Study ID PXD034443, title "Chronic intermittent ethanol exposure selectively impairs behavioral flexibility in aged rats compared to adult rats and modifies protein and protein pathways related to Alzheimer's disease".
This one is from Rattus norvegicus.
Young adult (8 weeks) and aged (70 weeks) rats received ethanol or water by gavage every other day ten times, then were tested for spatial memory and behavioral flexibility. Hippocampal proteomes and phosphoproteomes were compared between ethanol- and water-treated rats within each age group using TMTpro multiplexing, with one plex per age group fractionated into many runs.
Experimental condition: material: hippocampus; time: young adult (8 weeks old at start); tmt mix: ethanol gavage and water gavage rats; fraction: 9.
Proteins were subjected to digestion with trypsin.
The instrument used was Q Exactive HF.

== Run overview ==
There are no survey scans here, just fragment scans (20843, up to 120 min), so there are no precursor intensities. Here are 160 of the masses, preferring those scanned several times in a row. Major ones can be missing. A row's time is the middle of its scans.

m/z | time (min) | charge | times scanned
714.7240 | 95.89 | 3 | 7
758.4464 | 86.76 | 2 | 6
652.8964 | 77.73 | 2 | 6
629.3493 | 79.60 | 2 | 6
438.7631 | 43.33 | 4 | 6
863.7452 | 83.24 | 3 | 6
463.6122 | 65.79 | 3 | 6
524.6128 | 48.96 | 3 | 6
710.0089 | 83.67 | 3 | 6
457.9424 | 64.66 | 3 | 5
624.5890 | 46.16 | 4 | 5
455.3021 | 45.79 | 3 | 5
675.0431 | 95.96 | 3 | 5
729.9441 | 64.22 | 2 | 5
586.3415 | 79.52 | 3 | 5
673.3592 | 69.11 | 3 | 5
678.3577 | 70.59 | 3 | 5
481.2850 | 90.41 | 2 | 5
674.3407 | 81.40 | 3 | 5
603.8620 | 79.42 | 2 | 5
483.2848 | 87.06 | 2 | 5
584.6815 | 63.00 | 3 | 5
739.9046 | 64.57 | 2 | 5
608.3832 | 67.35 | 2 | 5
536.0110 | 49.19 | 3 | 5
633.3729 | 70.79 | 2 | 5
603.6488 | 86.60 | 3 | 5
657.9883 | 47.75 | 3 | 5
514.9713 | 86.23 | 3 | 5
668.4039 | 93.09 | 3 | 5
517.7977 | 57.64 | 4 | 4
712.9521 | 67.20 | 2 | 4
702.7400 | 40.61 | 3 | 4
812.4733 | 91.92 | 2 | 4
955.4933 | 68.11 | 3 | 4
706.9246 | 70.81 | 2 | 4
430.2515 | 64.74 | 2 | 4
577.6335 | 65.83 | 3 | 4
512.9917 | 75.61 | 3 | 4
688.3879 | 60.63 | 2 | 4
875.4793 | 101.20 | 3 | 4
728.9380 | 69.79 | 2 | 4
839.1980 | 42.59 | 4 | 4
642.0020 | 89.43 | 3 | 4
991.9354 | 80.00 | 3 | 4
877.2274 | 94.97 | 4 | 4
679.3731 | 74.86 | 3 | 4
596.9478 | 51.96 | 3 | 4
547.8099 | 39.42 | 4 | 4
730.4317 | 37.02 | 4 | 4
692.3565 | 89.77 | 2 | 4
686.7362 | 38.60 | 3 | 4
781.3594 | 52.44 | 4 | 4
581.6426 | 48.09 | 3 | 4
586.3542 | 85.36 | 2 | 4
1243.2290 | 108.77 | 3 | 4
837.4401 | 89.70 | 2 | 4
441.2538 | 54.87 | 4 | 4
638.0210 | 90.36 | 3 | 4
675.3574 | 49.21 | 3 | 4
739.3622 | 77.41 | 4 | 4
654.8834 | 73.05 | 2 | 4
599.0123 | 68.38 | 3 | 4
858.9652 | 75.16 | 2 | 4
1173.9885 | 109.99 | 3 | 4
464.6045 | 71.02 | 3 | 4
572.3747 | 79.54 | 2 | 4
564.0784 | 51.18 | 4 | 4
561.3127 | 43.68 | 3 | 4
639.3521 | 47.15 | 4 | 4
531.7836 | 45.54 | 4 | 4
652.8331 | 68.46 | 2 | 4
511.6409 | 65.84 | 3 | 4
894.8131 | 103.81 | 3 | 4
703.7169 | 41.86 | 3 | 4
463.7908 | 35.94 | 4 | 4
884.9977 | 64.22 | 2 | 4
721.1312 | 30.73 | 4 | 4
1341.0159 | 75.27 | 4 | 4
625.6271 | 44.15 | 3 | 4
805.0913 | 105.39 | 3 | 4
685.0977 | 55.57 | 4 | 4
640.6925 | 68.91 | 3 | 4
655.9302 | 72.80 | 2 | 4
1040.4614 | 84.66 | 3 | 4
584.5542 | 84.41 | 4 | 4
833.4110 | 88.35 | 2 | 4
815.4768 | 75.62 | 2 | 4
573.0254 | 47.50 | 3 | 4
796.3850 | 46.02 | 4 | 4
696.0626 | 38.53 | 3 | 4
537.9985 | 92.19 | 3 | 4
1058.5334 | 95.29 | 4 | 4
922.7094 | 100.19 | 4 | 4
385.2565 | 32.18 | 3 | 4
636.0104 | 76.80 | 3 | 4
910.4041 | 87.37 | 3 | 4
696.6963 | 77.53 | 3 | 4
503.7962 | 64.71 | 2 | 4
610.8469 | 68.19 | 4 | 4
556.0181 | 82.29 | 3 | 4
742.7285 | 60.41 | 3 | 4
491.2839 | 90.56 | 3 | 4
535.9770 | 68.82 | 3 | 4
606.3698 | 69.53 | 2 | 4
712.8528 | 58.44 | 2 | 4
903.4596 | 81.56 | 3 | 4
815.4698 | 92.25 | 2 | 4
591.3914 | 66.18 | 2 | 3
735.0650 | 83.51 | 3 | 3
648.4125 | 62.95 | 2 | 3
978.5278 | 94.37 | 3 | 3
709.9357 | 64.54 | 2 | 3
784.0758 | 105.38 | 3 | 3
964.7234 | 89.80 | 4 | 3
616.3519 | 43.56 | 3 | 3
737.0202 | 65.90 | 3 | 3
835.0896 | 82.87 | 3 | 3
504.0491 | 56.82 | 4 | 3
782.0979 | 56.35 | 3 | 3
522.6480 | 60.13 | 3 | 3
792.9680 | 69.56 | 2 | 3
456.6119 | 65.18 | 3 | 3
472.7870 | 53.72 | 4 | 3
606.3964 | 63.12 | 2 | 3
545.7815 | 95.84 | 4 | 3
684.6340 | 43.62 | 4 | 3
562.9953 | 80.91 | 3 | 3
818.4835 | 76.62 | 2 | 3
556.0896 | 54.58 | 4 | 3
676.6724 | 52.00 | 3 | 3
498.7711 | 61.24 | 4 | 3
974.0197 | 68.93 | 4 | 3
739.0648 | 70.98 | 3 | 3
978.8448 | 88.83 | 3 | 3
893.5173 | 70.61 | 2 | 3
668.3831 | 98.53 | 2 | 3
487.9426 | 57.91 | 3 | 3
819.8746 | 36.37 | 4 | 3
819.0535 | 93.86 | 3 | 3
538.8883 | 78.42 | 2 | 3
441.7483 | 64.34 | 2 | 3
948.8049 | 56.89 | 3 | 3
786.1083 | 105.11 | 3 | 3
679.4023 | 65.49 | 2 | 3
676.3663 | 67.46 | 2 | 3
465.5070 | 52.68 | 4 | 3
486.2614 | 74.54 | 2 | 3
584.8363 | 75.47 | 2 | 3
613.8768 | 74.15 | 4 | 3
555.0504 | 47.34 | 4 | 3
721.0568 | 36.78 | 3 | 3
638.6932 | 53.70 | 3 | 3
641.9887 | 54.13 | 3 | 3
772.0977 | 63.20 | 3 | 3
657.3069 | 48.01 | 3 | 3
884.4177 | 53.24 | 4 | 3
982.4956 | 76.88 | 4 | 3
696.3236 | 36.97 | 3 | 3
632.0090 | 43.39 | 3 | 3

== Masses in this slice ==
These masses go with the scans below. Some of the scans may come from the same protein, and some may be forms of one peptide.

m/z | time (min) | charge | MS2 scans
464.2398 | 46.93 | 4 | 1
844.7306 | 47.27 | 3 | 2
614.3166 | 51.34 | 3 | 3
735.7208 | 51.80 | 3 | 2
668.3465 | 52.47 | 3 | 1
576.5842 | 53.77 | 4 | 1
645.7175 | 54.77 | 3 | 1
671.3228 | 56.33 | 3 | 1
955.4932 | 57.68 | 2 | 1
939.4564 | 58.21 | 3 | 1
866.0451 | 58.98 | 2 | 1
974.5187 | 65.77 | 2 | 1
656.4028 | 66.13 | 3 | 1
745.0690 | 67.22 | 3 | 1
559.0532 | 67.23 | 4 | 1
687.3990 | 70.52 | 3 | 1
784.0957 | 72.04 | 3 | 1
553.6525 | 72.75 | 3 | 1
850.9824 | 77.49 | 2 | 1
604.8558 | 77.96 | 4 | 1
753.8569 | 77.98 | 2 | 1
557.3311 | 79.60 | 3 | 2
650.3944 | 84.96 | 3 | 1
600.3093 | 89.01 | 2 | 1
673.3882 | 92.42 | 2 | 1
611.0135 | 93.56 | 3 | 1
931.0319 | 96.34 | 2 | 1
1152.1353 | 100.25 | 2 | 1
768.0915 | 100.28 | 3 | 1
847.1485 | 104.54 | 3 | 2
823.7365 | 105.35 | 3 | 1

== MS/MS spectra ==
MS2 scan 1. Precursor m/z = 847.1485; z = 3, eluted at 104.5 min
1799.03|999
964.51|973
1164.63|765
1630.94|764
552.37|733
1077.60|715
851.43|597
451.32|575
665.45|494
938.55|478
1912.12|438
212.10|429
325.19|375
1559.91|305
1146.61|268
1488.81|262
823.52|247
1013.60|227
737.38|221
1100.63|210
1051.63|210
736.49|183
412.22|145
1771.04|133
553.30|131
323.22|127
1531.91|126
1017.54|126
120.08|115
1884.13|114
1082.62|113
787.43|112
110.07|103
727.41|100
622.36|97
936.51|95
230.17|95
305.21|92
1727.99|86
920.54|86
Identified fragments: y1+ +K(+304.21) at 451.32; y2+ +T at 552.37; y3+ +L at 665.45; y4+ +A at 736.49; y5+ +S at 823.52; y6+ +D at 938.55; y7+ +I at 1051.63; b3+ +(+304.21)-GM(+15.99)I at 622.36; b4+ +D at 737.38; b5+ +N at 851.43; b6+ +L at 964.51; b7+ +L at 1077.60; b8+ +S at 1164.63; b11+ +PNL at 1488.81; y6-H2O+ at 920.54; b5-CH4SO+ at 787.43; b7-CH4SO+ at 1013.60; b8-CH4SO+ at 1100.63; b8-H2O+ at 1146.61; a6+ at 936.51; internal-PN at 212.10; internal-PNL at 325.19; internal-LSPN at 412.22; internal-PNLID at 553.30; tag ion at 305.21
Putative peptide: (+304.21)-GM(+15.99)IDNLLSPNLIDSALTK(+304.21), 0.99

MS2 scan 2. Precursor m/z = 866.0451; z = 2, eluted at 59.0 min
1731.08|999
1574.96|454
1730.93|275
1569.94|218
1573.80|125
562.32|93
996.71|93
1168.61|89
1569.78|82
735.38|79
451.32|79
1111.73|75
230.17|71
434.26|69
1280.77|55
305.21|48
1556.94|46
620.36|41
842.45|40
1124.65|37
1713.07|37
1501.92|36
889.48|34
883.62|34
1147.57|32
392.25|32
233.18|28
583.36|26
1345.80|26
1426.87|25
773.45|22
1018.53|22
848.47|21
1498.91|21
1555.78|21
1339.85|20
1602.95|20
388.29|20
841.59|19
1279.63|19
Identified fragments: y1+ +K(+304.21) at 451.32; y2+ +K(+304.21) at 883.62; y3+ +L at 996.71; y4+ +D at 1111.73; y6+ +LD at 1339.85; b1+ +(+304.21)-S at 392.25; b3+ +LD at 620.36; b4+ +D at 735.38; b5+ +L at 848.47; b6+ +K(+304.21) at 1280.77; p+ at 1731.08; tag ion at 305.21
Putative peptide: (+304.21)-SLDDLK(+304.21)K(+304.21), 0.75

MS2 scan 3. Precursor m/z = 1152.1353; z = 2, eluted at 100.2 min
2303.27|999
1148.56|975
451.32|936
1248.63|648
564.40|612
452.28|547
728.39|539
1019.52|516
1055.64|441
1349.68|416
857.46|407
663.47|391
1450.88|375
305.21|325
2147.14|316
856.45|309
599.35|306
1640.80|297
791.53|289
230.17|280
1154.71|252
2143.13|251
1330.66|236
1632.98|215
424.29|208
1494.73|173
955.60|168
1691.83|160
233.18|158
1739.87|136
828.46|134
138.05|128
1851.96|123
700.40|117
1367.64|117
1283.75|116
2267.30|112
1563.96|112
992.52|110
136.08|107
Identified fragments: y1+ +K(+304.21) at 451.32; y2+ +L at 564.40; y3+ +V at 663.47; y4+ +Q at 791.53; y6+ +TY at 1055.64; y7+ +V at 1154.71; y8+ +E at 1283.75; b1+ +(+304.21)-F at 452.28; b2+ +F at 599.35; b3+ +E at 728.39; b4+ +Q at 856.45; b5+ +Y at 1019.52; b6+ +E at 1148.56; b12+ at 1851.96; b8-H2O+ at 1330.66; a1+ at 424.29; a3+ at 700.40; a4+ at 828.46; imm. Y at 136.08; tag ion at 305.21; b4+ M+1 at 857.46
Putative peptide: (+304.21)-FFEQYEVTYQVLK(+304.21) picked at isotope +1, 0.99

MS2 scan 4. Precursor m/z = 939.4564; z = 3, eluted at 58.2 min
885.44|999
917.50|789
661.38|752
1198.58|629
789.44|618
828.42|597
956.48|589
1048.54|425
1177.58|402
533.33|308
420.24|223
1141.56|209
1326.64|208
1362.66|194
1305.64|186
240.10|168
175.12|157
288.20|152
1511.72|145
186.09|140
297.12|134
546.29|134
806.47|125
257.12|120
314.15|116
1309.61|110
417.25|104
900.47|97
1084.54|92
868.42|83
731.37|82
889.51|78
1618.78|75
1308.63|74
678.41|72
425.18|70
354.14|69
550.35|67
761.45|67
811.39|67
Identified fragments: y1+ +R at 175.12; y2+ +L at 288.20; y3+ +E at 417.25; y4+ +E at 546.29; y6+ +GQ at 731.37; y7+ +P at 828.42; y8+ +G at 885.44; y9+ +A at 956.48; y10+ +Q at 1084.54; y11+ +G at 1141.56; y12+ +G at 1198.58; y13+ +Q at 1326.64; y15+ +GQ at 1511.72; b1+ +(+304.21)-D at 420.24; b2+ +L at 533.33; b3+ +Q at 661.38; b4+ +Q at 789.44; b5+ +Q at 917.50; b6+ +M at 1048.54; b7+ +E at 1177.58; b8+ +Q at 1305.64; b9+ +G at 1362.66; b11+ +QQ at 1618.78; y7-NH3+ at 811.39; y8-NH3+ at 868.42; y13-H2O+ at 1308.63; y13-NH3+ at 1309.61; b5-NH3+ at 900.47; a4+ at 761.45; a5+ at 889.51; internal-QG at 186.09; internal-QQ at 257.12; internal-QGQ at 314.15
Putative peptide: (+304.21)-DLQQQMEQGQQGGQAGPGQEELR, 0.99

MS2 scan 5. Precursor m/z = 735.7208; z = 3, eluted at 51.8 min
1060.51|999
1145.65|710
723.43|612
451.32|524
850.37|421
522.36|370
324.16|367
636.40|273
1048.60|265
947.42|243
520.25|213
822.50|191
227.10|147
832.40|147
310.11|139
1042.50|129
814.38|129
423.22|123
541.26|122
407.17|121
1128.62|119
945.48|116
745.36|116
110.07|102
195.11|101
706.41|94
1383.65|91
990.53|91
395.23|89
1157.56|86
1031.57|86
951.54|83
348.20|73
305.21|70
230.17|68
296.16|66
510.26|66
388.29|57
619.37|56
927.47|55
Identified fragments: y1+ +K(+304.21) at 451.32; y2+ +A at 522.36; y3+ +N at 636.40; y4+ +S at 723.43; y5+ +V at 822.50; y6+ +E at 951.54; y7+ +P at 1048.60; y8+ +P at 1145.65; b3+ +IPH at 348.20; b5+ +GD at 520.25; b7+ +PQ at 745.36; b8+ +S at 832.40; b9+ +L at 945.48; b10+ +D at 1060.51; b11+ +P at 1157.56; b13+ +PE at 1383.65; y3-NH3+ at 619.37; y4-NH3+ at 706.41; y7-NH3+ at 1031.57; y8-NH3+ at 1128.62; b8-H2O+ at 814.38; b9-H2O+ at 927.47; b10-H2O+ at 1042.50; internal-PP at 195.11; internal-PE at 227.10; internal-HGD at 310.11; internal-PPE at 324.16; internal-PHGD at 407.17; internal-LDPP at 423.22; internal-PPEVS at 510.26; internal-PQSLD at 541.26; imm. H at 110.07; tag ion at 305.21
Putative peptide: IPHGDPQSLDPPEVSNAK(+304.21), 0.99

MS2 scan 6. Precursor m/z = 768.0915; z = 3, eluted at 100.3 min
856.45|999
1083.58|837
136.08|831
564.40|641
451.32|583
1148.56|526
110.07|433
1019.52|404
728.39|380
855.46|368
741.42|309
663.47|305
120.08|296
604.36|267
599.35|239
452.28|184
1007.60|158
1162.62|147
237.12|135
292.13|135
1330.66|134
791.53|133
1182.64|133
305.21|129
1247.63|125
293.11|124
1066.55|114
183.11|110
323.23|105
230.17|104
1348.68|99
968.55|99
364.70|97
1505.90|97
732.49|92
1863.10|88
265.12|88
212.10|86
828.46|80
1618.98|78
Identified fragments: y1+ +K(+304.21) at 451.32; y2+ +L at 564.40; y3+ +V at 663.47; y4+ +Q at 791.53; b1+ +(+304.21)-F at 452.28; b2+ +F at 599.35; b3+ +E at 728.39; b4+ +Q at 856.45; b5+ +Y at 1019.52; b6+ +E at 1148.56; b7+ +V at 1247.63; b8+ +T at 1348.68; b8-H2O+ at 1330.66; a4+ at 828.46; internal-TY-CO at 237.12; internal-TY at 265.12; internal-QY at 292.13; internal-YE at 293.11; imm. F at 120.08; imm. Y at 136.08; tag ion at 305.21
Putative peptide: (+304.21)-FFEQYEVTYQVLK(+304.21), 0.99

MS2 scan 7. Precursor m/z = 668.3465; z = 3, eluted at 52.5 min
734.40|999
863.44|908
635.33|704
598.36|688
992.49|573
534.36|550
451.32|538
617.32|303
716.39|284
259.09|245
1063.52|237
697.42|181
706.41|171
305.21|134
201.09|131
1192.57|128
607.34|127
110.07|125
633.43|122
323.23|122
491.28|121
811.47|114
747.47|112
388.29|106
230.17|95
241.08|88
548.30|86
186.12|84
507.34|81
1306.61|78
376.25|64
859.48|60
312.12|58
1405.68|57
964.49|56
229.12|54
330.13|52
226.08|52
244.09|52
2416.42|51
Identified fragments: y1+ +K(+304.21) at 451.32; y2+ +M(+15.99) at 598.36; y3+ +V at 697.42; y4+ +N at 811.47; b1+ +(+304.21)-A at 376.25; b2+ +D at 491.28; b3+ +G at 548.30; b4+ +S at 635.33; b5+ +V at 734.40; b6+ +E at 863.44; b7+ +E at 992.49; b8+ +A at 1063.52; b9+ +E at 1192.57; b10+ +N at 1306.61; b11+ +V at 1405.68; y2-CH4SO+ at 534.36; y3-CH4SO+ at 633.43; y4-CH4SO+ at 747.47; b4-H2O+ at 617.32; b5-H2O+ at 716.39; a4+ at 607.34; a5+ at 706.41; a7+ at 964.49; internal-EA at 201.09; internal-EN-H2O at 226.08; internal-VE at 229.12; internal-EE-H2O at 241.08; internal-EN at 244.09; internal-EE at 259.09; internal-EEA-H2O at 312.12; internal-EEA at 330.13; tag ion at 305.21
Putative peptide: (+304.21)-ADGSVEEAENVM(+15.99)K(+304.21), 0.99

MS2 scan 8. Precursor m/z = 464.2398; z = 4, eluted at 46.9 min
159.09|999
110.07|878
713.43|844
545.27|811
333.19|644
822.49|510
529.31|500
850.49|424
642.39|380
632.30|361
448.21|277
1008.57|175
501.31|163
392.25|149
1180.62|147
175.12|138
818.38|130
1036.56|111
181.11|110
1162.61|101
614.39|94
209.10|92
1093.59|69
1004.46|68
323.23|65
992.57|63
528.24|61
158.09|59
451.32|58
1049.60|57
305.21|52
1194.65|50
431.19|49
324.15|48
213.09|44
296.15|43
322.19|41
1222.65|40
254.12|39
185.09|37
Identified fragments: y1+ +R at 175.12; y3+ +GT at 333.19; y4+ +D at 448.21; y5+ +P at 545.27; y6+ +S at 632.30; y7+ +W at 818.38; y8+ +W at 1004.46; b1+ +(+304.21)-S at 392.25; b2+ +H at 529.31; b3+ +I at 642.39; b4+ +A at 713.43; b5+ +H at 850.49; b6+ +W at 1036.56; b7+ +W at 1222.65; y1-NH3+ at 158.09; y4-NH3+ at 431.19; y5-NH3+ at 528.24; a2+ at 501.31; a3+ at 614.39; a5+ at 822.49; a6+ at 1008.57; a7+ at 1194.65; internal-AH-CO at 181.11; internal-SP at 185.09; internal-AH at 209.10; internal-PD at 213.09; internal-HW-CO at 296.15; internal-HIA at 322.19; internal-HW at 324.15; imm. H at 110.07; imm. W at 159.09; tag ion at 305.21
Putative peptide: (+304.21)-SHIAHWWSPDGTR, 0.99

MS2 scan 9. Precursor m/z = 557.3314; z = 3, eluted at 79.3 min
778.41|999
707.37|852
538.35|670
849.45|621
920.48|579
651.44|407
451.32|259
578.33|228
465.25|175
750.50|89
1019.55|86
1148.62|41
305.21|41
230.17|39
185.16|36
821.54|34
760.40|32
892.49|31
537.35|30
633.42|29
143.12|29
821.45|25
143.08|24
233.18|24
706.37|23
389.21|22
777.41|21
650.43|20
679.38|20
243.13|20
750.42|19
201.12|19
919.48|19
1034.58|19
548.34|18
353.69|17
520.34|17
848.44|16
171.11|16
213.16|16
Identified fragments: y1+ +K(+304.21) at 451.32; y2+ +S at 538.35; y3+ +L at 651.44; y4+ +V at 750.50; y5+ +A at 821.54; b1+ +(+304.21)-C(+57.02) at 465.25; b2+ +L at 578.33; b3+ +E at 707.37; b4+ +A at 778.41; b5+ +A at 849.45; b6+ +A at 920.48; b7+ +V at 1019.55; y2-H2O+ at 520.34; y3-H2O+ at 633.42; b4-H2O+ at 760.40; a3+ at 679.38; a4+ at 750.42; a5+ at 821.45; a6+ at 892.49; internal-AA at 143.08; internal-AV-CO at 143.12; internal-AV at 171.11; internal-VL-CO at 185.16; internal-LS at 201.12; internal-VL at 213.16; internal-LE at 243.13; tag ion at 305.21
Putative peptide: (+304.21)-C(+57.02)LEAAAVLSK(+304.21), 0.99

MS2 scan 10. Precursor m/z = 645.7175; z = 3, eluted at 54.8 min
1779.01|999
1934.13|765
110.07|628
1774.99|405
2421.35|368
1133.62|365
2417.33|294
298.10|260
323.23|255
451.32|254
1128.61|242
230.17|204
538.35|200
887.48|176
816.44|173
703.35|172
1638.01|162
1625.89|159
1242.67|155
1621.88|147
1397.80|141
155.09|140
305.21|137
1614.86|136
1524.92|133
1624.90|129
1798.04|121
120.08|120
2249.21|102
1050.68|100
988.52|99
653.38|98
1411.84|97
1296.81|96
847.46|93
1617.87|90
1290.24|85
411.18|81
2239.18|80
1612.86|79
Identified fragments: y1+ +K(+304.21) at 451.32; y2+ +S at 538.35; y3+ +N(+0.98) at 653.38; b4+ at 1050.68; b7+ +MTN(+0.98) at 1397.80; tag ion at 305.21
Putative peptide: (+304.21)-K(+304.21)LEAMTN(+0.98)SK(+304.21), 0.65

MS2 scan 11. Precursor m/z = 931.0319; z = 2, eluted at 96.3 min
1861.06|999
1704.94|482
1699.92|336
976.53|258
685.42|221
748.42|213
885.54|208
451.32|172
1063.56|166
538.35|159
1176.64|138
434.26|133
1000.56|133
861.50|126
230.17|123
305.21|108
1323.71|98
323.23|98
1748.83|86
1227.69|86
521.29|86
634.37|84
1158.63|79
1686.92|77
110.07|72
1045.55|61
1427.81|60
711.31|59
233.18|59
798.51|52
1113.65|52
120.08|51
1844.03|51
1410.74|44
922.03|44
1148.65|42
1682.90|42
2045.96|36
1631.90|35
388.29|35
Identified fragments: y1+ +K(+304.21) at 451.32; y2+ +S at 538.35; y3+ +F at 685.42; y4+ +I at 798.51; y5+ +S at 885.54; y6+ +D at 1000.56; y7+ +I at 1113.65; y8+ +N at 1227.69; y10+ +SL at 1427.81; b1+ +(+304.21)-E at 434.26; b2+ +S at 521.29; b3+ +L at 634.37; b4+ +N at 748.42; b5+ +I at 861.50; b6+ +D at 976.53; b7+ +S at 1063.56; b8+ +I at 1176.64; b9+ +F at 1323.71; b10+ +S at 1410.74; b7-H2O+ at 1045.55; b8-H2O+ at 1158.63; a8+ at 1148.65; p-H2O++ at 922.03; p+ at 1861.06; imm. F at 120.08; tag ion at 305.21
Putative peptide: (+304.21)-ESLNIDSIFSK(+304.21), 0.99

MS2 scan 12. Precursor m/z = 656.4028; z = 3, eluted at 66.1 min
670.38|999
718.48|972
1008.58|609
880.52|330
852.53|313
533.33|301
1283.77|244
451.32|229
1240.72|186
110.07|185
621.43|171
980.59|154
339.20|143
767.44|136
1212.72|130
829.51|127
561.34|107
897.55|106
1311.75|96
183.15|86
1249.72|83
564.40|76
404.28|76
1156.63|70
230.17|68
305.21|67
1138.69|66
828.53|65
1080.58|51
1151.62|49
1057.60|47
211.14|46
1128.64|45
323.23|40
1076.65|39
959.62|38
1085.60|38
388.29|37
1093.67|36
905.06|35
Identified fragments: y1+ +K(+304.21) at 451.32; y2+ +L at 564.40; y3+ +G at 621.43; y4+ +P at 718.48; y6+ +LQ at 959.62; b1+ +(+304.21)-V at 404.28; b2+ +E at 533.33; b3+ +H at 670.38; b4+ +P at 767.44; b5+ +L at 880.52; b6+ +Q at 1008.58; b7++ +L at 561.34; b8+ +Q at 1249.72; y5-NH3+ at 829.51; a5+ at 852.53; a6+ at 980.59; internal-PL-CO at 183.15; internal-PL at 211.14; internal-PLQ at 339.20; imm. H at 110.07; tag ion at 305.21
Putative peptide: (+304.21)-VEHPLQLQPGLK(+304.21), 0.99

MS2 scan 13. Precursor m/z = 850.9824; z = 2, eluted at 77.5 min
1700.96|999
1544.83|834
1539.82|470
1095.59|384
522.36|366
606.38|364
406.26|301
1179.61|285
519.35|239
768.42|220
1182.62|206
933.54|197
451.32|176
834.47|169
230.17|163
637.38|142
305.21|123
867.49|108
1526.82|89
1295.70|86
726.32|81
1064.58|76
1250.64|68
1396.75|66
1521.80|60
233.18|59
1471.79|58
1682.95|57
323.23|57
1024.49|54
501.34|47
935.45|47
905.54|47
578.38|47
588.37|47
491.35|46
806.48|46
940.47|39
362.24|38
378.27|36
Identified fragments: y1+ +K(+304.21) at 451.32; y2+ +A at 522.36; y3+ +D at 637.38; y4+ +M at 768.42; y5+ +V at 867.49; y7+ +PM at 1095.59; y8+ +S at 1182.62; y9+ +I at 1295.70; b1+ +(+304.21)-T at 406.26; b2+ +I at 519.35; b3+ +S at 606.38; b5+ +PM at 834.47; b6+ +V at 933.54; b7+ +M at 1064.58; b8+ +D at 1179.61; b9+ +A at 1250.64; b2-H2O+ at 501.34; b3-H2O+ at 588.37; a1+ at 378.27; a2+ at 491.35; a3+ at 578.38; a5+ at 806.48; a6+ at 905.54; p+ at 1700.96; tag ion at 305.21
Putative peptide: (+304.21)-TISPMVMDAK(+304.21), 0.99

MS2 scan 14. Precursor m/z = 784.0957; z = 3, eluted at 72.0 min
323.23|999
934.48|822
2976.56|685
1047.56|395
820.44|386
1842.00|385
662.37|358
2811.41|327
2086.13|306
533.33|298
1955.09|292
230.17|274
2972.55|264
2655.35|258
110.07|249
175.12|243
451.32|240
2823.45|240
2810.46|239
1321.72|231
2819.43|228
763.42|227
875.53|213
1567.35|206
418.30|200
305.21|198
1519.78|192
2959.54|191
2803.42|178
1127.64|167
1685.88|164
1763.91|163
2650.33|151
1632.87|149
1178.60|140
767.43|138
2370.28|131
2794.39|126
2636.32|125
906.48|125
Identified fragments: none
Putative peptide: no reliable match

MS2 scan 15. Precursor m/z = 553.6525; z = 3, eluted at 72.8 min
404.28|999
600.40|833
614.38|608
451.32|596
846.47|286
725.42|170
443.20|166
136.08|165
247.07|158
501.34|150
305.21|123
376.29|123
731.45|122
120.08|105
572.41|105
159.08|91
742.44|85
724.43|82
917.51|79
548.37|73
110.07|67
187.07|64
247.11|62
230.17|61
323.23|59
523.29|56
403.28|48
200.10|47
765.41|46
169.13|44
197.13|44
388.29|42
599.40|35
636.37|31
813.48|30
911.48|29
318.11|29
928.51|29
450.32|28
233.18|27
Identified fragments: y1+ +K(+304.21) at 451.32; y2+ +Y at 614.38; y3+ +Q at 742.44; y4+ +A at 813.48; y5+ +D at 928.51; b1+ +(+304.21)-V at 404.28; b2+ +P at 501.34; b3+ +V at 600.40; b4+ +M at 731.45; b5+ +D at 846.47; b6+ +A at 917.51; y3-H2O+ at 724.43; y3-NH3+ at 725.42; y5-NH3+ at 911.48; a1+ at 376.29; a3+ at 572.41; internal-DA-CO at 159.08; internal-PV-CO at 169.13; internal-DA at 187.07; internal-PV at 197.13; internal-AQ at 200.10; internal-MD at 247.07; internal-MDA at 318.11; internal-PVMD at 443.20; imm. Y at 136.08; tag ion at 305.21
Putative peptide: (+304.21)-VPVMDAQYK(+304.21), 0.99

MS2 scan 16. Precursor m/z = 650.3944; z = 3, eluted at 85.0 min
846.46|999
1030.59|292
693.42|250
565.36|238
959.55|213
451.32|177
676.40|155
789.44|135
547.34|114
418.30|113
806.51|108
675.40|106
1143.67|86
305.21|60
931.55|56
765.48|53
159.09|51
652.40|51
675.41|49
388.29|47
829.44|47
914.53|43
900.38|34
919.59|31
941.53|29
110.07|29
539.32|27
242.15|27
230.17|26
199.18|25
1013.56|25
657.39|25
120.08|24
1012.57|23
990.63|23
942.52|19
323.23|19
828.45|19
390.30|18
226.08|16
Identified fragments: y1+ +K(+304.21) at 451.32; y2+ +N at 565.36; y3+ +Q at 693.42; y4+ +I at 806.51; y5+ +L at 919.59; y6+ +A at 990.63; b1+ +(+304.21)-I at 418.30; b2+ +E at 547.34; b3+ +Q at 675.40; b4+ +N at 789.44; b5+ +G at 846.46; b6+ +L at 959.55; b7+ +A at 1030.59; b8+ +L at 1143.67; y3-H2O+ at 675.41; y3-NH3+ at 676.40; b3-H2O+ at 657.39; b5-H2O+ at 828.45; b5-NH3+ at 829.44; b6-H2O+ at 941.53; b6-NH3+ at 942.52; b7-H2O+ at 1012.57; b7-NH3+ at 1013.56; a1+ at 390.30; a6+ at 931.55; internal-IQ at 242.15; tag ion at 305.21
Putative peptide: (+304.21)-IEQNGLALIQNK(+304.21), 0.99

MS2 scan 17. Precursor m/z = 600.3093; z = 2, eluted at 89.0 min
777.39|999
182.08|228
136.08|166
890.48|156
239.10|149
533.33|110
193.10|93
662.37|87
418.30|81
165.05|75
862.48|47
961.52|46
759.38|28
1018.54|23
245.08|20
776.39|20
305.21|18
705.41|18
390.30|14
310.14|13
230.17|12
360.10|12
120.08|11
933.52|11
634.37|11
Identified fragments: y1+ +Y at 182.08; y2+ +G at 239.10; y3+ +A at 310.14; b1+ +(+304.21)-L at 418.30; b2+ +D at 533.33; b3+ +E at 662.37; b4+ +D at 777.39; b5+ +L at 890.48; b6+ +A at 961.52; b7+ +G at 1018.54; b4-H2O+ at 759.38; a1+ at 390.30; a3+ at 634.37; a5+ at 862.48; a6+ at 933.52; internal-DE at 245.08; internal-DED at 360.10; imm. Y at 136.08; tag ion at 305.21
Putative peptide: (+304.21)-LDEDLAGY, 0.99

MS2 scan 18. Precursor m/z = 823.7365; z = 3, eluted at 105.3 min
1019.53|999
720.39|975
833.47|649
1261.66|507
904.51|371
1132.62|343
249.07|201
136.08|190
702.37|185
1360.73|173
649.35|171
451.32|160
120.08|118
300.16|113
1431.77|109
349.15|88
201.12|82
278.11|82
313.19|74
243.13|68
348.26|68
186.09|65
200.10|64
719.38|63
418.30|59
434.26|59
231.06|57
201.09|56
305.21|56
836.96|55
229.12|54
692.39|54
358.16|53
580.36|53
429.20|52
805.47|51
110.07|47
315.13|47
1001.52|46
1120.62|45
Identified fragments: y2+ +DD at 249.07; b1+ +(+304.21)-E at 434.26; b4+ +AGS at 649.35; b5+ +A at 720.39; b6+ +I at 833.47; b7+ +A at 904.51; b8+ +D at 1019.53; b9+ +I at 1132.62; b10+ +E at 1261.66; b11+ +V at 1360.73; b12+ +A at 1431.77; y2-H2O+ at 231.06; b5-H2O+ at 702.37; b8-H2O+ at 1001.52; a5+ at 692.39; a6+ at 805.47; internal-NA at 186.09; internal-AQ at 200.10; internal-AE at 201.09; internal-DI-CO at 201.12; internal-DI at 229.12; internal-IE at 243.13; internal-YN at 278.11; internal-IAD at 300.16; internal-AQL at 313.19; internal-NAE at 315.13; internal-AYN at 349.15; internal-DIE at 358.16; internal-ADIE at 429.20; imm. Y at 136.08; tag ion at 305.21
Putative peptide: (+304.21)-EAGSAIADIEVAQLAYNAEDD, 0.99

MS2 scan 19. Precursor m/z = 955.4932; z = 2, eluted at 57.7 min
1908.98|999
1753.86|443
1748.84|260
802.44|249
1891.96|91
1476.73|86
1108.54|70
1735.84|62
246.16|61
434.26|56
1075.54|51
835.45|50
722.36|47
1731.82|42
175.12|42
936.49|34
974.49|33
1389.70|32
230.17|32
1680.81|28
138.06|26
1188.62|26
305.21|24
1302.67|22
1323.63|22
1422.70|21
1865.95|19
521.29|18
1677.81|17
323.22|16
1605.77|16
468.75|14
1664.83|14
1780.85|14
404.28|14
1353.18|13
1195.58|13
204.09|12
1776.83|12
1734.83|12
Identified fragments: y1+ +R at 175.12; y2+ +A at 246.16; y7+ at 802.44; y9+ +GD at 974.49; y10+ +T at 1075.54; y11+ +L at 1188.62; y12+ +N at 1302.67; y13+ +S at 1389.70; y14+ +S at 1476.73; b1+ +(+304.21)-E at 434.26; b2+ +S at 521.29; b4+ +SN at 722.36; b5+ +L at 835.45; b6+ +T at 936.49; b8+ +GD at 1108.54; b9+ +S at 1195.58; b10+ +Q at 1323.63; b11+ +V at 1422.70; b13+ +LE at 1664.83; tag ion at 305.21
Putative peptide: (+304.21)-ESSNLTGDSQVLEAR, 0.99

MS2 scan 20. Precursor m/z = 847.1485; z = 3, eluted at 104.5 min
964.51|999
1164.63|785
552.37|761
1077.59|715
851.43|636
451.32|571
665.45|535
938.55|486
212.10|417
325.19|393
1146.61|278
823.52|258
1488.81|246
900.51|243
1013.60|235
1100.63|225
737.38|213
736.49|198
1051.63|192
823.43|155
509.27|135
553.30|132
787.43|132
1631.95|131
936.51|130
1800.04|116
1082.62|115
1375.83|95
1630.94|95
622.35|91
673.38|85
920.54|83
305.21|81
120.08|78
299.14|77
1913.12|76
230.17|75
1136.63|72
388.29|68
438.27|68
Same precursor as scan 1 and at about the same time. The peaks in common include scan 1's b11+, y1+, y2+, y3+, y4+, y5+, y6+ and y7+.
Identified fragments: y1+ +K(+304.21) at 451.32; y2+ +T at 552.37; y3+ +L at 665.45; y4+ +A at 736.49; y5+ +S at 823.52; y6+ +D at 938.55; y7+ +I at 1051.63; b2+ +(+304.21)-GM(+15.99) at 509.27; b3+ +I at 622.35; b4+ +D at 737.38; b5+ +N at 851.43; b6+ +L at 964.51; b7+ +L at 1077.59; b8+ +S at 1164.63; b11+ +PNL at 1488.81; y6-H2O+ at 920.54; b4-CH4SO+ at 673.38; b5-CH4SO+ at 787.43; b6-CH4SO+ at 900.51; b7-CH4SO+ at 1013.60; b8-CH4SO+ at 1100.63; b8-H2O+ at 1146.61; a5+ at 823.43; a6+ at 936.51; a8+ at 1136.63; internal-PN at 212.10; internal-SPN at 299.14; internal-PNL at 325.19; internal-PNLI at 438.27; internal-PNLID at 553.30; tag ion at 305.21
Putative peptide: (+304.21)-GM(+15.99)IDNLLSPNLIDSALTK(+304.21), 0.99

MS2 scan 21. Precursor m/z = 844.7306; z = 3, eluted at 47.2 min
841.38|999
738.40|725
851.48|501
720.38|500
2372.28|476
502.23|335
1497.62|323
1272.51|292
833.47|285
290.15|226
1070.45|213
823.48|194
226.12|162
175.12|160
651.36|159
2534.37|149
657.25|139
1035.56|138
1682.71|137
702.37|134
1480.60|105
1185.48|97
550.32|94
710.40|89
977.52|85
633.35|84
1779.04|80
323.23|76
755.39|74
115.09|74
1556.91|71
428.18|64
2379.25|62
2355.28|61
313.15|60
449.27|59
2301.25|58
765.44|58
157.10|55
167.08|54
Identified fragments: y1+ +R at 175.12; y2+ +D at 290.15; y4+ +PD at 502.23; y7+ +PNQ at 841.38; y10+ +GGD at 1070.45; y11+ +D at 1185.48; y12+ +S at 1272.51; y14+ +PQ at 1497.62; b2+ +(+304.21)-GS at 449.27; b3+ +T at 550.32; b4+ +T at 651.36; b5+ +S at 738.40; b6+ +I at 851.48; b8+ +PS at 1035.56; y14-NH3+ at 1480.60; b4-H2O+ at 633.35; b5-H2O+ at 720.38; b6-H2O+ at 833.47; a5+ at 710.40; a6+ at 823.48; internal-PQ at 226.12; internal-SPQ at 313.15; internal-PQSD at 428.18
Putative peptide: (+304.21)-GSTTSIPSPQSDGGDPNQPDDR, 0.99

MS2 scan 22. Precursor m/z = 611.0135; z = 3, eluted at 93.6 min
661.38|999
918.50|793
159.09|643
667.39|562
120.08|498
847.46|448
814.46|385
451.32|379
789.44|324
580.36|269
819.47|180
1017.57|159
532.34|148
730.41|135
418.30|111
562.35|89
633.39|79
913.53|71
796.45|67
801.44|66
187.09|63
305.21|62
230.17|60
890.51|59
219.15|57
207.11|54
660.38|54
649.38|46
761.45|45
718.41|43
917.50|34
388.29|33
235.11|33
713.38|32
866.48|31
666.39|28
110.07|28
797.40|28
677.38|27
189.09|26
Identified fragments: y1+ +K(+304.21) at 451.32; y2+ +E at 580.36; y3+ +S at 667.39; y4+ +F at 814.46; y5+ +V at 913.53; b1+ +(+304.21)-L at 418.30; b2+ +N at 532.34; b3+ +E at 661.38; b4+ +W at 847.46; b5+ +A at 918.50; b6+ +V at 1017.57; y2-H2O+ at 562.35; y3-H2O+ at 649.38; y4-H2O+ at 796.45; a3+ at 633.39; a4+ at 819.47; a5+ at 890.51; internal-FS-CO at 207.11; internal-FS at 235.11; imm. F at 120.08; imm. W at 159.09; tag ion at 305.21
Putative peptide: (+304.21)-LNEWAVFSEK(+304.21), 0.99

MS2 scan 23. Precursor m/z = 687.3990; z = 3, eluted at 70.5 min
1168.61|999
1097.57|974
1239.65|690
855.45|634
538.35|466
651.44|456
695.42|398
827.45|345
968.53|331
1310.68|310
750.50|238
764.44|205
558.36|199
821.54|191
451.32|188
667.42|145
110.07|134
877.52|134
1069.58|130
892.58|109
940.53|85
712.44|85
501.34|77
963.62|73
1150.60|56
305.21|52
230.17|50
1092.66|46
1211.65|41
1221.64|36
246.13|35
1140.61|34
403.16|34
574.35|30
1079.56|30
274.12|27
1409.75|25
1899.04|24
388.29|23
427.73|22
Relative to scan 9, the neutral mass is about 390.20 Da heavier. Recurring here: that scan's y1+, y2+, y3+, y4+ and y5+. Moved by the same mass: that scan's b1+ to 855.45 (b5+ here), b2+ to 968.53 (b6+ here), b3+ to 1097.57 (b7+ here), b4+ to 1168.61 (b8+ here), b5+ to 1239.65 (b9+ here).
Identified fragments: y1+ +K(+304.21) at 451.32; y2+ +S at 538.35; y3+ +L at 651.44; y4+ +V at 750.50; y5+ +A at 821.54; y6+ +A at 892.58; y7+ +A at 963.62; y8+ +E at 1092.66; b2+ +(+304.21)-PV at 501.34; b3+ +G at 558.36; b4+ +H at 695.42; b5+ +C(+57.02) at 855.45; b6+ +L at 968.53; b7+ +E at 1097.57; b8+ +A at 1168.61; b9+ +A at 1239.65; b10+ +A at 1310.68; b11+ +V at 1409.75; b7-H2O+ at 1079.56; b8-H2O+ at 1150.60; b9-H2O+ at 1221.64; a4+ at 667.42; a5+ at 827.45; a6+ at 940.53; a7+ at 1069.58; a8+ at 1140.61; a9+ at 1211.65; internal-C(+57.02)L-CO at 246.13; internal-C(+57.02)L at 274.12; internal-C(+57.02)LE at 403.16; imm. H at 110.07; tag ion at 305.21
Putative peptide: (+304.21)-PVGHC(+57.02)LEAAAVLSK(+304.21), 0.99

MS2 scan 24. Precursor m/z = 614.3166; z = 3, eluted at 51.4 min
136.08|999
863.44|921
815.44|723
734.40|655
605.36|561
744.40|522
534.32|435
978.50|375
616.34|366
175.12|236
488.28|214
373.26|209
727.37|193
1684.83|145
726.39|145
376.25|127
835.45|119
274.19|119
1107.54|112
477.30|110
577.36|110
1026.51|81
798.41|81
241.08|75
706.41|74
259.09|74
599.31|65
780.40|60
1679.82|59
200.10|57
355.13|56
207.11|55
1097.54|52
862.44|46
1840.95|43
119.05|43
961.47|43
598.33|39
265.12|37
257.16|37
Identified fragments: y1+ +R at 175.12; y2+ +V at 274.19; y3+ +V at 373.26; y4+ +D at 488.28; y5+ +Q at 616.34; y6+ +Q at 744.40; y7+ +A at 815.44; y8+ +Y at 978.50; y9+ +E at 1107.54; b1+ +(+304.21)-A at 376.25; b2+ +T at 477.30; b3+ +G at 534.32; b4+ +A at 605.36; b5+ +E at 734.40; b6+ +E at 863.44; b7+ +Y at 1026.51; b8+ +A at 1097.54; y2-NH3+ at 257.16; y5-H2O+ at 598.33; y5-NH3+ at 599.31; y6-H2O+ at 726.39; y6-NH3+ at 727.37; y7-NH3+ at 798.41; y8-NH3+ at 961.47; a4+ at 577.36; a5+ at 706.41; a6+ at 835.45; internal-AQ at 200.10; internal-EE-H2O at 241.08; internal-EE at 259.09; imm. Y at 136.08
Putative peptide: (+304.21)-ATGAEEYAQQDVVR, 0.99

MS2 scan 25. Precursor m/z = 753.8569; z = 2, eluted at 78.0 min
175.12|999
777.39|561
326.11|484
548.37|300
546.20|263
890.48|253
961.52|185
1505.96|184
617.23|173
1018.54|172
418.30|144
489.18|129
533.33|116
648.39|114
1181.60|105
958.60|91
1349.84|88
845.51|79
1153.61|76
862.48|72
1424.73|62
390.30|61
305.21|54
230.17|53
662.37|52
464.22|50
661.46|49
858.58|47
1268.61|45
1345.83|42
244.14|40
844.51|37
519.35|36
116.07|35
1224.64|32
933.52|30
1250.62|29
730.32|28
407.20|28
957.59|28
Against scan 17, the neutral mass is about 307.10 Da heavier. Recurring here: scan 17's b1+, b2+, b3+, b4+, b5+, b6+ and b7+. Shifted by that mass: that scan's y1+ to 489.18 (y3+ here), y2+ to 546.20 (y4+ here), y3+ to 617.23 (y5+ here).
Identified fragments: y1+ +R at 175.12; y2+ +C(+47.98) at 326.11; y3+ +Y at 489.18; y4+ +G at 546.20; y5+ +A at 617.23; y6+ +L at 730.32; b1+ +(+304.21)-L at 418.30; b2+ +D at 533.33; b3+ +E at 662.37; b4+ +D at 777.39; b5+ +L at 890.48; b6+ +A at 961.52; b7+ +G at 1018.54; b8+ +Y at 1181.60; a1+ at 390.30; a5+ at 862.48; a6+ at 933.52; a8+ at 1153.61; tag ion at 305.21
Putative peptide: (+304.21)-LDEDLAGYC(+47.98)R, 0.90

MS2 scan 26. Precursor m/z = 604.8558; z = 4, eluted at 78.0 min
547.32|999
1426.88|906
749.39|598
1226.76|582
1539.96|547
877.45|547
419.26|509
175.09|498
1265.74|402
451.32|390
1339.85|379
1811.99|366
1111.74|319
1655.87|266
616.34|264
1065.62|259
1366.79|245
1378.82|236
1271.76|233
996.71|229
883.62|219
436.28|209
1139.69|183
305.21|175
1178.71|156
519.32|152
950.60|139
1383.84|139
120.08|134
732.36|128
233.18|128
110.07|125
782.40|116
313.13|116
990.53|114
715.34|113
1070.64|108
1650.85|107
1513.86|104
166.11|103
Identified fragments: y1+ +K(+304.21) at 451.32; y2+ +K(+304.21) at 883.62; y3+ +L at 996.71; y4+ +D at 1111.74; y5+ +D at 1226.76; y6+ +L at 1339.85; y7+ +S at 1426.88; y8+ +L at 1539.96; b1+ +(+304.21)-N at 419.26; b2+ +Q at 547.32; b3+ +W(+15.99) at 749.39; b4+ +Q at 877.45; b5+ +L at 990.53; b3-NH3+ at 732.36; a2+ at 519.32; tag ion at 305.21
Putative peptide: (+304.21)-NQW(+15.99)QLSLDDLK(+304.21)K(+304.21), 0.90

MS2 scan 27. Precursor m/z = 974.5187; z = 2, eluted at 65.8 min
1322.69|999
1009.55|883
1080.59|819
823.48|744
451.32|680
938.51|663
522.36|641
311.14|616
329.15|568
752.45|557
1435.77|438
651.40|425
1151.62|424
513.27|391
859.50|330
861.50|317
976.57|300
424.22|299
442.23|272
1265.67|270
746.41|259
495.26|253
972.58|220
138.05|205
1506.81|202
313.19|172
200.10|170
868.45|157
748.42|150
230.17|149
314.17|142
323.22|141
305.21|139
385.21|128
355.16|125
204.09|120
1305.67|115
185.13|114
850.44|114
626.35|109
Identified fragments: y1+ +K(+304.21) at 451.32; y2+ +A at 522.36; y3+ +E at 651.40; y4+ +T at 752.45; y5+ +A at 823.48; y6+ +D at 938.51; y7+ +A at 1009.55; y8+ +A at 1080.59; y9+ +A at 1151.62; y10+ +N at 1265.67; y11+ +G at 1322.69; y12+ +L at 1435.77; y13+ +A at 1506.81; b3+ +EAQ at 329.15; b4+ +L at 442.23; b5+ +A at 513.27; b6+ +L at 626.35; b9+ +GNA at 868.45; y11-NH3+ at 1305.67; b3-H2O+ at 311.14; b4-H2O+ at 424.22; b5-H2O+ at 495.26; b9-H2O+ at 850.44; internal-LA at 185.13; internal-AQ at 200.10; internal-AQL at 313.19; tag ion at 305.21
Putative peptide: EAQLALGNAAADATEAK(+304.21), 0.99

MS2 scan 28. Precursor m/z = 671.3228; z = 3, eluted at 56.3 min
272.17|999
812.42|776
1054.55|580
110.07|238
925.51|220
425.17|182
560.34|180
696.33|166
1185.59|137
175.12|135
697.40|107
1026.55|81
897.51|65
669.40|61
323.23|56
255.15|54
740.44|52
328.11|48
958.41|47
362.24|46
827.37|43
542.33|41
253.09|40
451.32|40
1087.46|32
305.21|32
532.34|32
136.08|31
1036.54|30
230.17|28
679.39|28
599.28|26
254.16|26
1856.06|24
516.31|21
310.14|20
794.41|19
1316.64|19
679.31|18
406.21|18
Identified fragments: y1+ +R at 175.12; y2+ +P at 272.17; y5+ +PDD at 599.28; y6+ +P at 696.33; y7+ +M at 827.37; y8+ +M at 958.41; y9+ +E at 1087.46; b1+ +(+304.21)-G at 362.24; b3+ +PT at 560.34; b4+ +H at 697.40; b5+ +D at 812.42; b6+ +L at 925.51; b7+ +E at 1054.55; b8+ +M at 1185.59; b9+ +M at 1316.64; y2-H2O+ at 254.16; y2-NH3+ at 255.15; y6-NH3+ at 679.31; b3-H2O+ at 542.33; b4-H2O+ at 679.39; b5-H2O+ at 794.41; b7-H2O+ at 1036.54; a3+ at 532.34; a4+ at 669.40; a6+ at 897.51; a7+ at 1026.55; internal-HD at 253.09; internal-PPD at 310.14; internal-PDD at 328.11; internal-PPDD at 425.17; imm. H at 110.07; tag ion at 305.21
Putative peptide: (+304.21)-GPTHDLEMMPPDDPR, 0.99

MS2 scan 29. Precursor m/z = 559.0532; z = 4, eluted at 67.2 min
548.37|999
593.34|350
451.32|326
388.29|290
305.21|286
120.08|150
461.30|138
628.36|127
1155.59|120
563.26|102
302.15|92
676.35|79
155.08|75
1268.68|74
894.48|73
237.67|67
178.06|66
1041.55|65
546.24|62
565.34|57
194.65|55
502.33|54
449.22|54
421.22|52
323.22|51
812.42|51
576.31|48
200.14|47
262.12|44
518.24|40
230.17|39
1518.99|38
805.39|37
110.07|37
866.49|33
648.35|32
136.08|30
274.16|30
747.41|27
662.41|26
Identified fragments: y1+ +K(+304.21) at 451.32; y2+ +P at 548.37; y3+ +N at 662.41; b2+ +C(+57.02)K(+304.21) at 593.34; b4+ +PG at 747.41; b5+ +F at 894.48; b6+ +F at 1041.55; b7+ +N at 1155.59; b8+ +L at 1268.68; y12-NH3++ at 812.42; b2-NH3+ at 576.31; a2+ at 565.34; a5+ at 866.49; internal-PG at 155.08; internal-FN at 262.12; internal-PGF at 302.15; internal-PGFF at 449.22; internal-PGFFN at 563.26; internal-PGFFNL at 676.35; imm. F at 120.08; tag ion at 305.21
Putative peptide: C(+57.02)K(+304.21)PGFFNLESSNPK(+304.21), 0.99

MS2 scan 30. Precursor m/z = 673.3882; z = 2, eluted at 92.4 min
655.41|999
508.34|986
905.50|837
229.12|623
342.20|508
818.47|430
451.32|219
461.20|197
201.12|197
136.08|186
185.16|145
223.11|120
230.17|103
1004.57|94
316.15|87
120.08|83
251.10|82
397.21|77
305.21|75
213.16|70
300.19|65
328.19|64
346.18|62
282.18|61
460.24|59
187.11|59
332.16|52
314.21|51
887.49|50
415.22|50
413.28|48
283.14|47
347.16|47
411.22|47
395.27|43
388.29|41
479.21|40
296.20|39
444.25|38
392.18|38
Identified fragments: y1+ +K(+304.21) at 451.32; y2+ +G at 508.34; y3+ +F at 655.41; y4+ +Y at 818.47; y5+ +S at 905.50; y6+ +V at 1004.57; b2+ +LD at 229.12; b3+ +L at 342.20; y5-H2O+ at 887.49; y5-H2O++ at 444.25; a2+ at 201.12; a3+ at 314.21; internal-LV-CO at 185.16; internal-VS at 187.11; internal-LV at 213.16; internal-SY-CO at 223.11; internal-SY at 251.10; internal-LVS-H2O at 282.18; internal-LVS at 300.19; internal-DLV at 328.19; internal-DLVS at 415.22; imm. F at 120.08; imm. Y at 136.08; tag ion at 305.21
Putative peptide: LDLVSYFGK(+304.21), 0.99

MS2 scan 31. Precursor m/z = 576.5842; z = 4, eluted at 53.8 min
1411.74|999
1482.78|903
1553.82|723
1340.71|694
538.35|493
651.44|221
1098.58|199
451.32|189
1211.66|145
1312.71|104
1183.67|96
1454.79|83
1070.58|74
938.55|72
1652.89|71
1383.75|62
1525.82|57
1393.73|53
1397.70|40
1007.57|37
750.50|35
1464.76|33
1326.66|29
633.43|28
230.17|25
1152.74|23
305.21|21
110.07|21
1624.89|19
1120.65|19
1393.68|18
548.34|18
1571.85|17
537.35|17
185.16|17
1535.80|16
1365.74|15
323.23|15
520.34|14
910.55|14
Against scan 23, this peptide measures about 243.13 Da heavier. Recurring here: scan 23's y1+, y2+, y3+ and y4+. Shifted by that mass: that scan's b4+ to 938.55 (b6+ here), b5+ to 1098.58 (b7+ here), b6+ to 1211.66 (b8+ here), b7+ to 1340.71 (b9+ here), b8+ to 1411.74 (b10+ here).
Identified fragments: y1+ +K(+304.21) at 451.32; y2+ +S at 538.35; y3+ +L at 651.44; y4+ +V at 750.50; b6+ at 938.55; b7+ +C(+57.02) at 1098.58; b8+ +L at 1211.66; b9+ +E at 1340.71; b10+ +A at 1411.74; b11+ +A at 1482.78; b12+ +A at 1553.82; b13+ +V at 1652.89; y2-H2O+ at 520.34; y3-H2O+ at 633.43; b10-H2O+ at 1393.73; b11-H2O+ at 1464.76; b12-H2O+ at 1535.80; a6+ at 910.55; a7+ at 1070.58; a8+ at 1183.67; a9+ at 1312.71; a10+ at 1383.75; a11+ at 1454.79; a12+ at 1525.82; a13+ at 1624.89; imm. H at 110.07; tag ion at 305.21
Putative peptide: (+304.21)-SRPVGHC(+57.02)LEAAAVLSK(+304.21), 0.99

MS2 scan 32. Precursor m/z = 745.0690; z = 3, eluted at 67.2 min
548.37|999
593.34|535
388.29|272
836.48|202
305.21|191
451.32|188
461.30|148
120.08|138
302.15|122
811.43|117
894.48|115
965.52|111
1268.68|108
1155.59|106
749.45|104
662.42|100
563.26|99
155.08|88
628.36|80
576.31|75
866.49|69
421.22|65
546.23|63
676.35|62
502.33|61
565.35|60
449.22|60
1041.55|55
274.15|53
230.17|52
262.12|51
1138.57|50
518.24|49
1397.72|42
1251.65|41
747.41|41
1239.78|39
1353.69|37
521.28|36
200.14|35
The same neutral mass as scan 29, at another charge and at about the same time. Recurring here: scan 29's b4+, b5+, b6+, b7+, b8+, y1+, y2+ and y3+.
Identified fragments: y1+ +K(+304.21) at 451.32; y2+ +P at 548.37; y3+ +N at 662.42; y4+ +S at 749.45; y5+ +S at 836.48; y6+ +E at 965.52; b2+ +C(+57.02)K(+304.21) at 593.34; b4+ +PG at 747.41; b5+ +F at 894.48; b6+ +F at 1041.55; b6++ at 521.28; b7+ +N at 1155.59; b8+ +L at 1268.68; b9+ +E at 1397.72; b2-NH3+ at 576.31; b7-NH3+ at 1138.57; b8-NH3+ at 1251.65; a2+ at 565.35; a5+ at 866.49; internal-PG at 155.08; internal-FN at 262.12; internal-PGF at 302.15; internal-PGFF at 449.22; internal-PGFFN at 563.26; internal-PGFFNL at 676.35; imm. F at 120.08; tag ion at 305.21
Putative peptide: C(+57.02)K(+304.21)PGFFNLESSNPK(+304.21), 0.99

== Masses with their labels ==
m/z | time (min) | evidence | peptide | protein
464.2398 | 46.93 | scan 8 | (+304.21)-SHIAHWWSPDGTR | Dpp6
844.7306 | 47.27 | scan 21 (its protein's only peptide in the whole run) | (+304.21)-GSTTSIPSPQSDGGDPNQPDDR | Mb21d2 (rests on one peptide)
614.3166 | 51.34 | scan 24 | (+304.21)-ATGAEEYAQQDVVR | Cnp
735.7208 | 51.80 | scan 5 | IPHGDPQSLDPPEVSNAK(+304.21) | Dpp6
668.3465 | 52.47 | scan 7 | (+304.21)-ADGSVEEAENVM(+15.99)K(+304.21) | Syne1
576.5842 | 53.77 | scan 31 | (+304.21)-SRPVGHC(+57.02)LEAAAVLSK(+304.21) | Pdhb
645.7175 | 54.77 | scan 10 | (+304.21)-K(+304.21)LEAMTN(+0.98)SK(+304.21) (uncertain) | Vcl, if the peptide is right
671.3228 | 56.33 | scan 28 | (+304.21)-GPTHDLEMMPPDDPR | Dpp6
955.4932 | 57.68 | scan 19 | (+304.21)-ESSNLTGDSQVLEAR | Syne1
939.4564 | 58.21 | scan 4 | (+304.21)-DLQQQMEQGQQGGQAGPGQEELR | Syne1
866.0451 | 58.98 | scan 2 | (+304.21)-SLDDLK(+304.21)K(+304.21) (uncertain) | Cnp, if the peptide is right
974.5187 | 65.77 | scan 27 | EAQLALGNAAADATEAK(+304.21) | Lamc1
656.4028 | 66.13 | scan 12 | (+304.21)-VEHPLQLQPGLK(+304.21) | Syne1
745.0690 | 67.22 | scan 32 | C(+57.02)K(+304.21)PGFFNLESSNPK(+304.21) | Lamc1
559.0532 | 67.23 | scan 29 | C(+57.02)K(+304.21)PGFFNLESSNPK(+304.21) | Lamc1
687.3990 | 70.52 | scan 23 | (+304.21)-PVGHC(+57.02)LEAAAVLSK(+304.21) | Pdhb
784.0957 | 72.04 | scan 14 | not assigned | -
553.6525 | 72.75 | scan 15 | (+304.21)-VPVMDAQYK(+304.21) | Syne1
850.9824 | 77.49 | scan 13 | (+304.21)-TISPMVMDAK(+304.21) | Vcl
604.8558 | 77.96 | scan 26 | (+304.21)-NQW(+15.99)QLSLDDLK(+304.21)K(+304.21) | Cnp
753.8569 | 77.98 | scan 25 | (+304.21)-LDEDLAGYC(+47.98)R | Cnp
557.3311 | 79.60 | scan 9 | (+304.21)-C(+57.02)LEAAAVLSK(+304.21) | Pdhb
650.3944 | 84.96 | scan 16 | (+304.21)-IEQNGLALIQNK(+304.21) | Syne1
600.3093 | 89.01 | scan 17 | (+304.21)-LDEDLAGY | Cnp
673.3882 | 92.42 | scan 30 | LDLVSYFGK(+304.21) | Cnp
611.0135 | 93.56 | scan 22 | (+304.21)-LNEWAVFSEK(+304.21) | Syne1
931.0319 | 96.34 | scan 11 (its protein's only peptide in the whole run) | (+304.21)-ESLNIDSIFSK(+304.21) | Usp54 (rests on one peptide)
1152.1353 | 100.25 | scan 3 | (+304.21)-FFEQYEVTYQVLK(+304.21) picked at isotope +1 | Syne1
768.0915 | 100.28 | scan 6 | (+304.21)-FFEQYEVTYQVLK(+304.21) | Syne1
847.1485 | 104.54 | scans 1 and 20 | (+304.21)-GM(+15.99)IDNLLSPNLIDSALTK(+304.21) | Serpine2
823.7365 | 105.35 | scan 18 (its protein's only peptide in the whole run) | (+304.21)-EAGSAIADIEVAQLAYNAEDD | Snx16 (rests on one peptide)

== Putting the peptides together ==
- Scans 3, 4, 6, 7, 12, 15, 16, 19 and 22: 8 peptides of Spectrin repeat containing nuclear envelope protein 1 (Syne1, A0ABK0LEP2). These scans cover residues 542-554, 563-575, 746-754, 1281-1303, 2419-2433, 2744-2755, 7084-7095 and 7782-7791 of its 8820 residues.
- Scans 5, 8 and 28: 3 peptides of A-type potassium channel modulatory protein DPP6 (Dpp6, P46101). These scans cover residues 218-235, 294-306 and 357-371 of its 859 residues.
- Scans 9, 23 and 31: 3 peptides of Pyruvate dehydrogenase E1 component subunit beta, mitochondrial (Pdhb, P49432). These scans cover residues 243-258 of its 359 residues.
- Scans 17, 24, 25, 26 and 30: 5 peptides of 2',3'-cyclic-nucleotide 3'-phosphodiesterase (Cnp, P13233). These scans cover residues 103-112, 164-175, 235-243 and 261-274 of its 420 residues. Scan 2 may belong here too.
- Scans 27, 29 and 32: 2 peptides of Laminin subunit gamma-1 (Lamc1, F1MAA7). These scans cover residues 475-488 and 1405-1421 of its 1607 residues.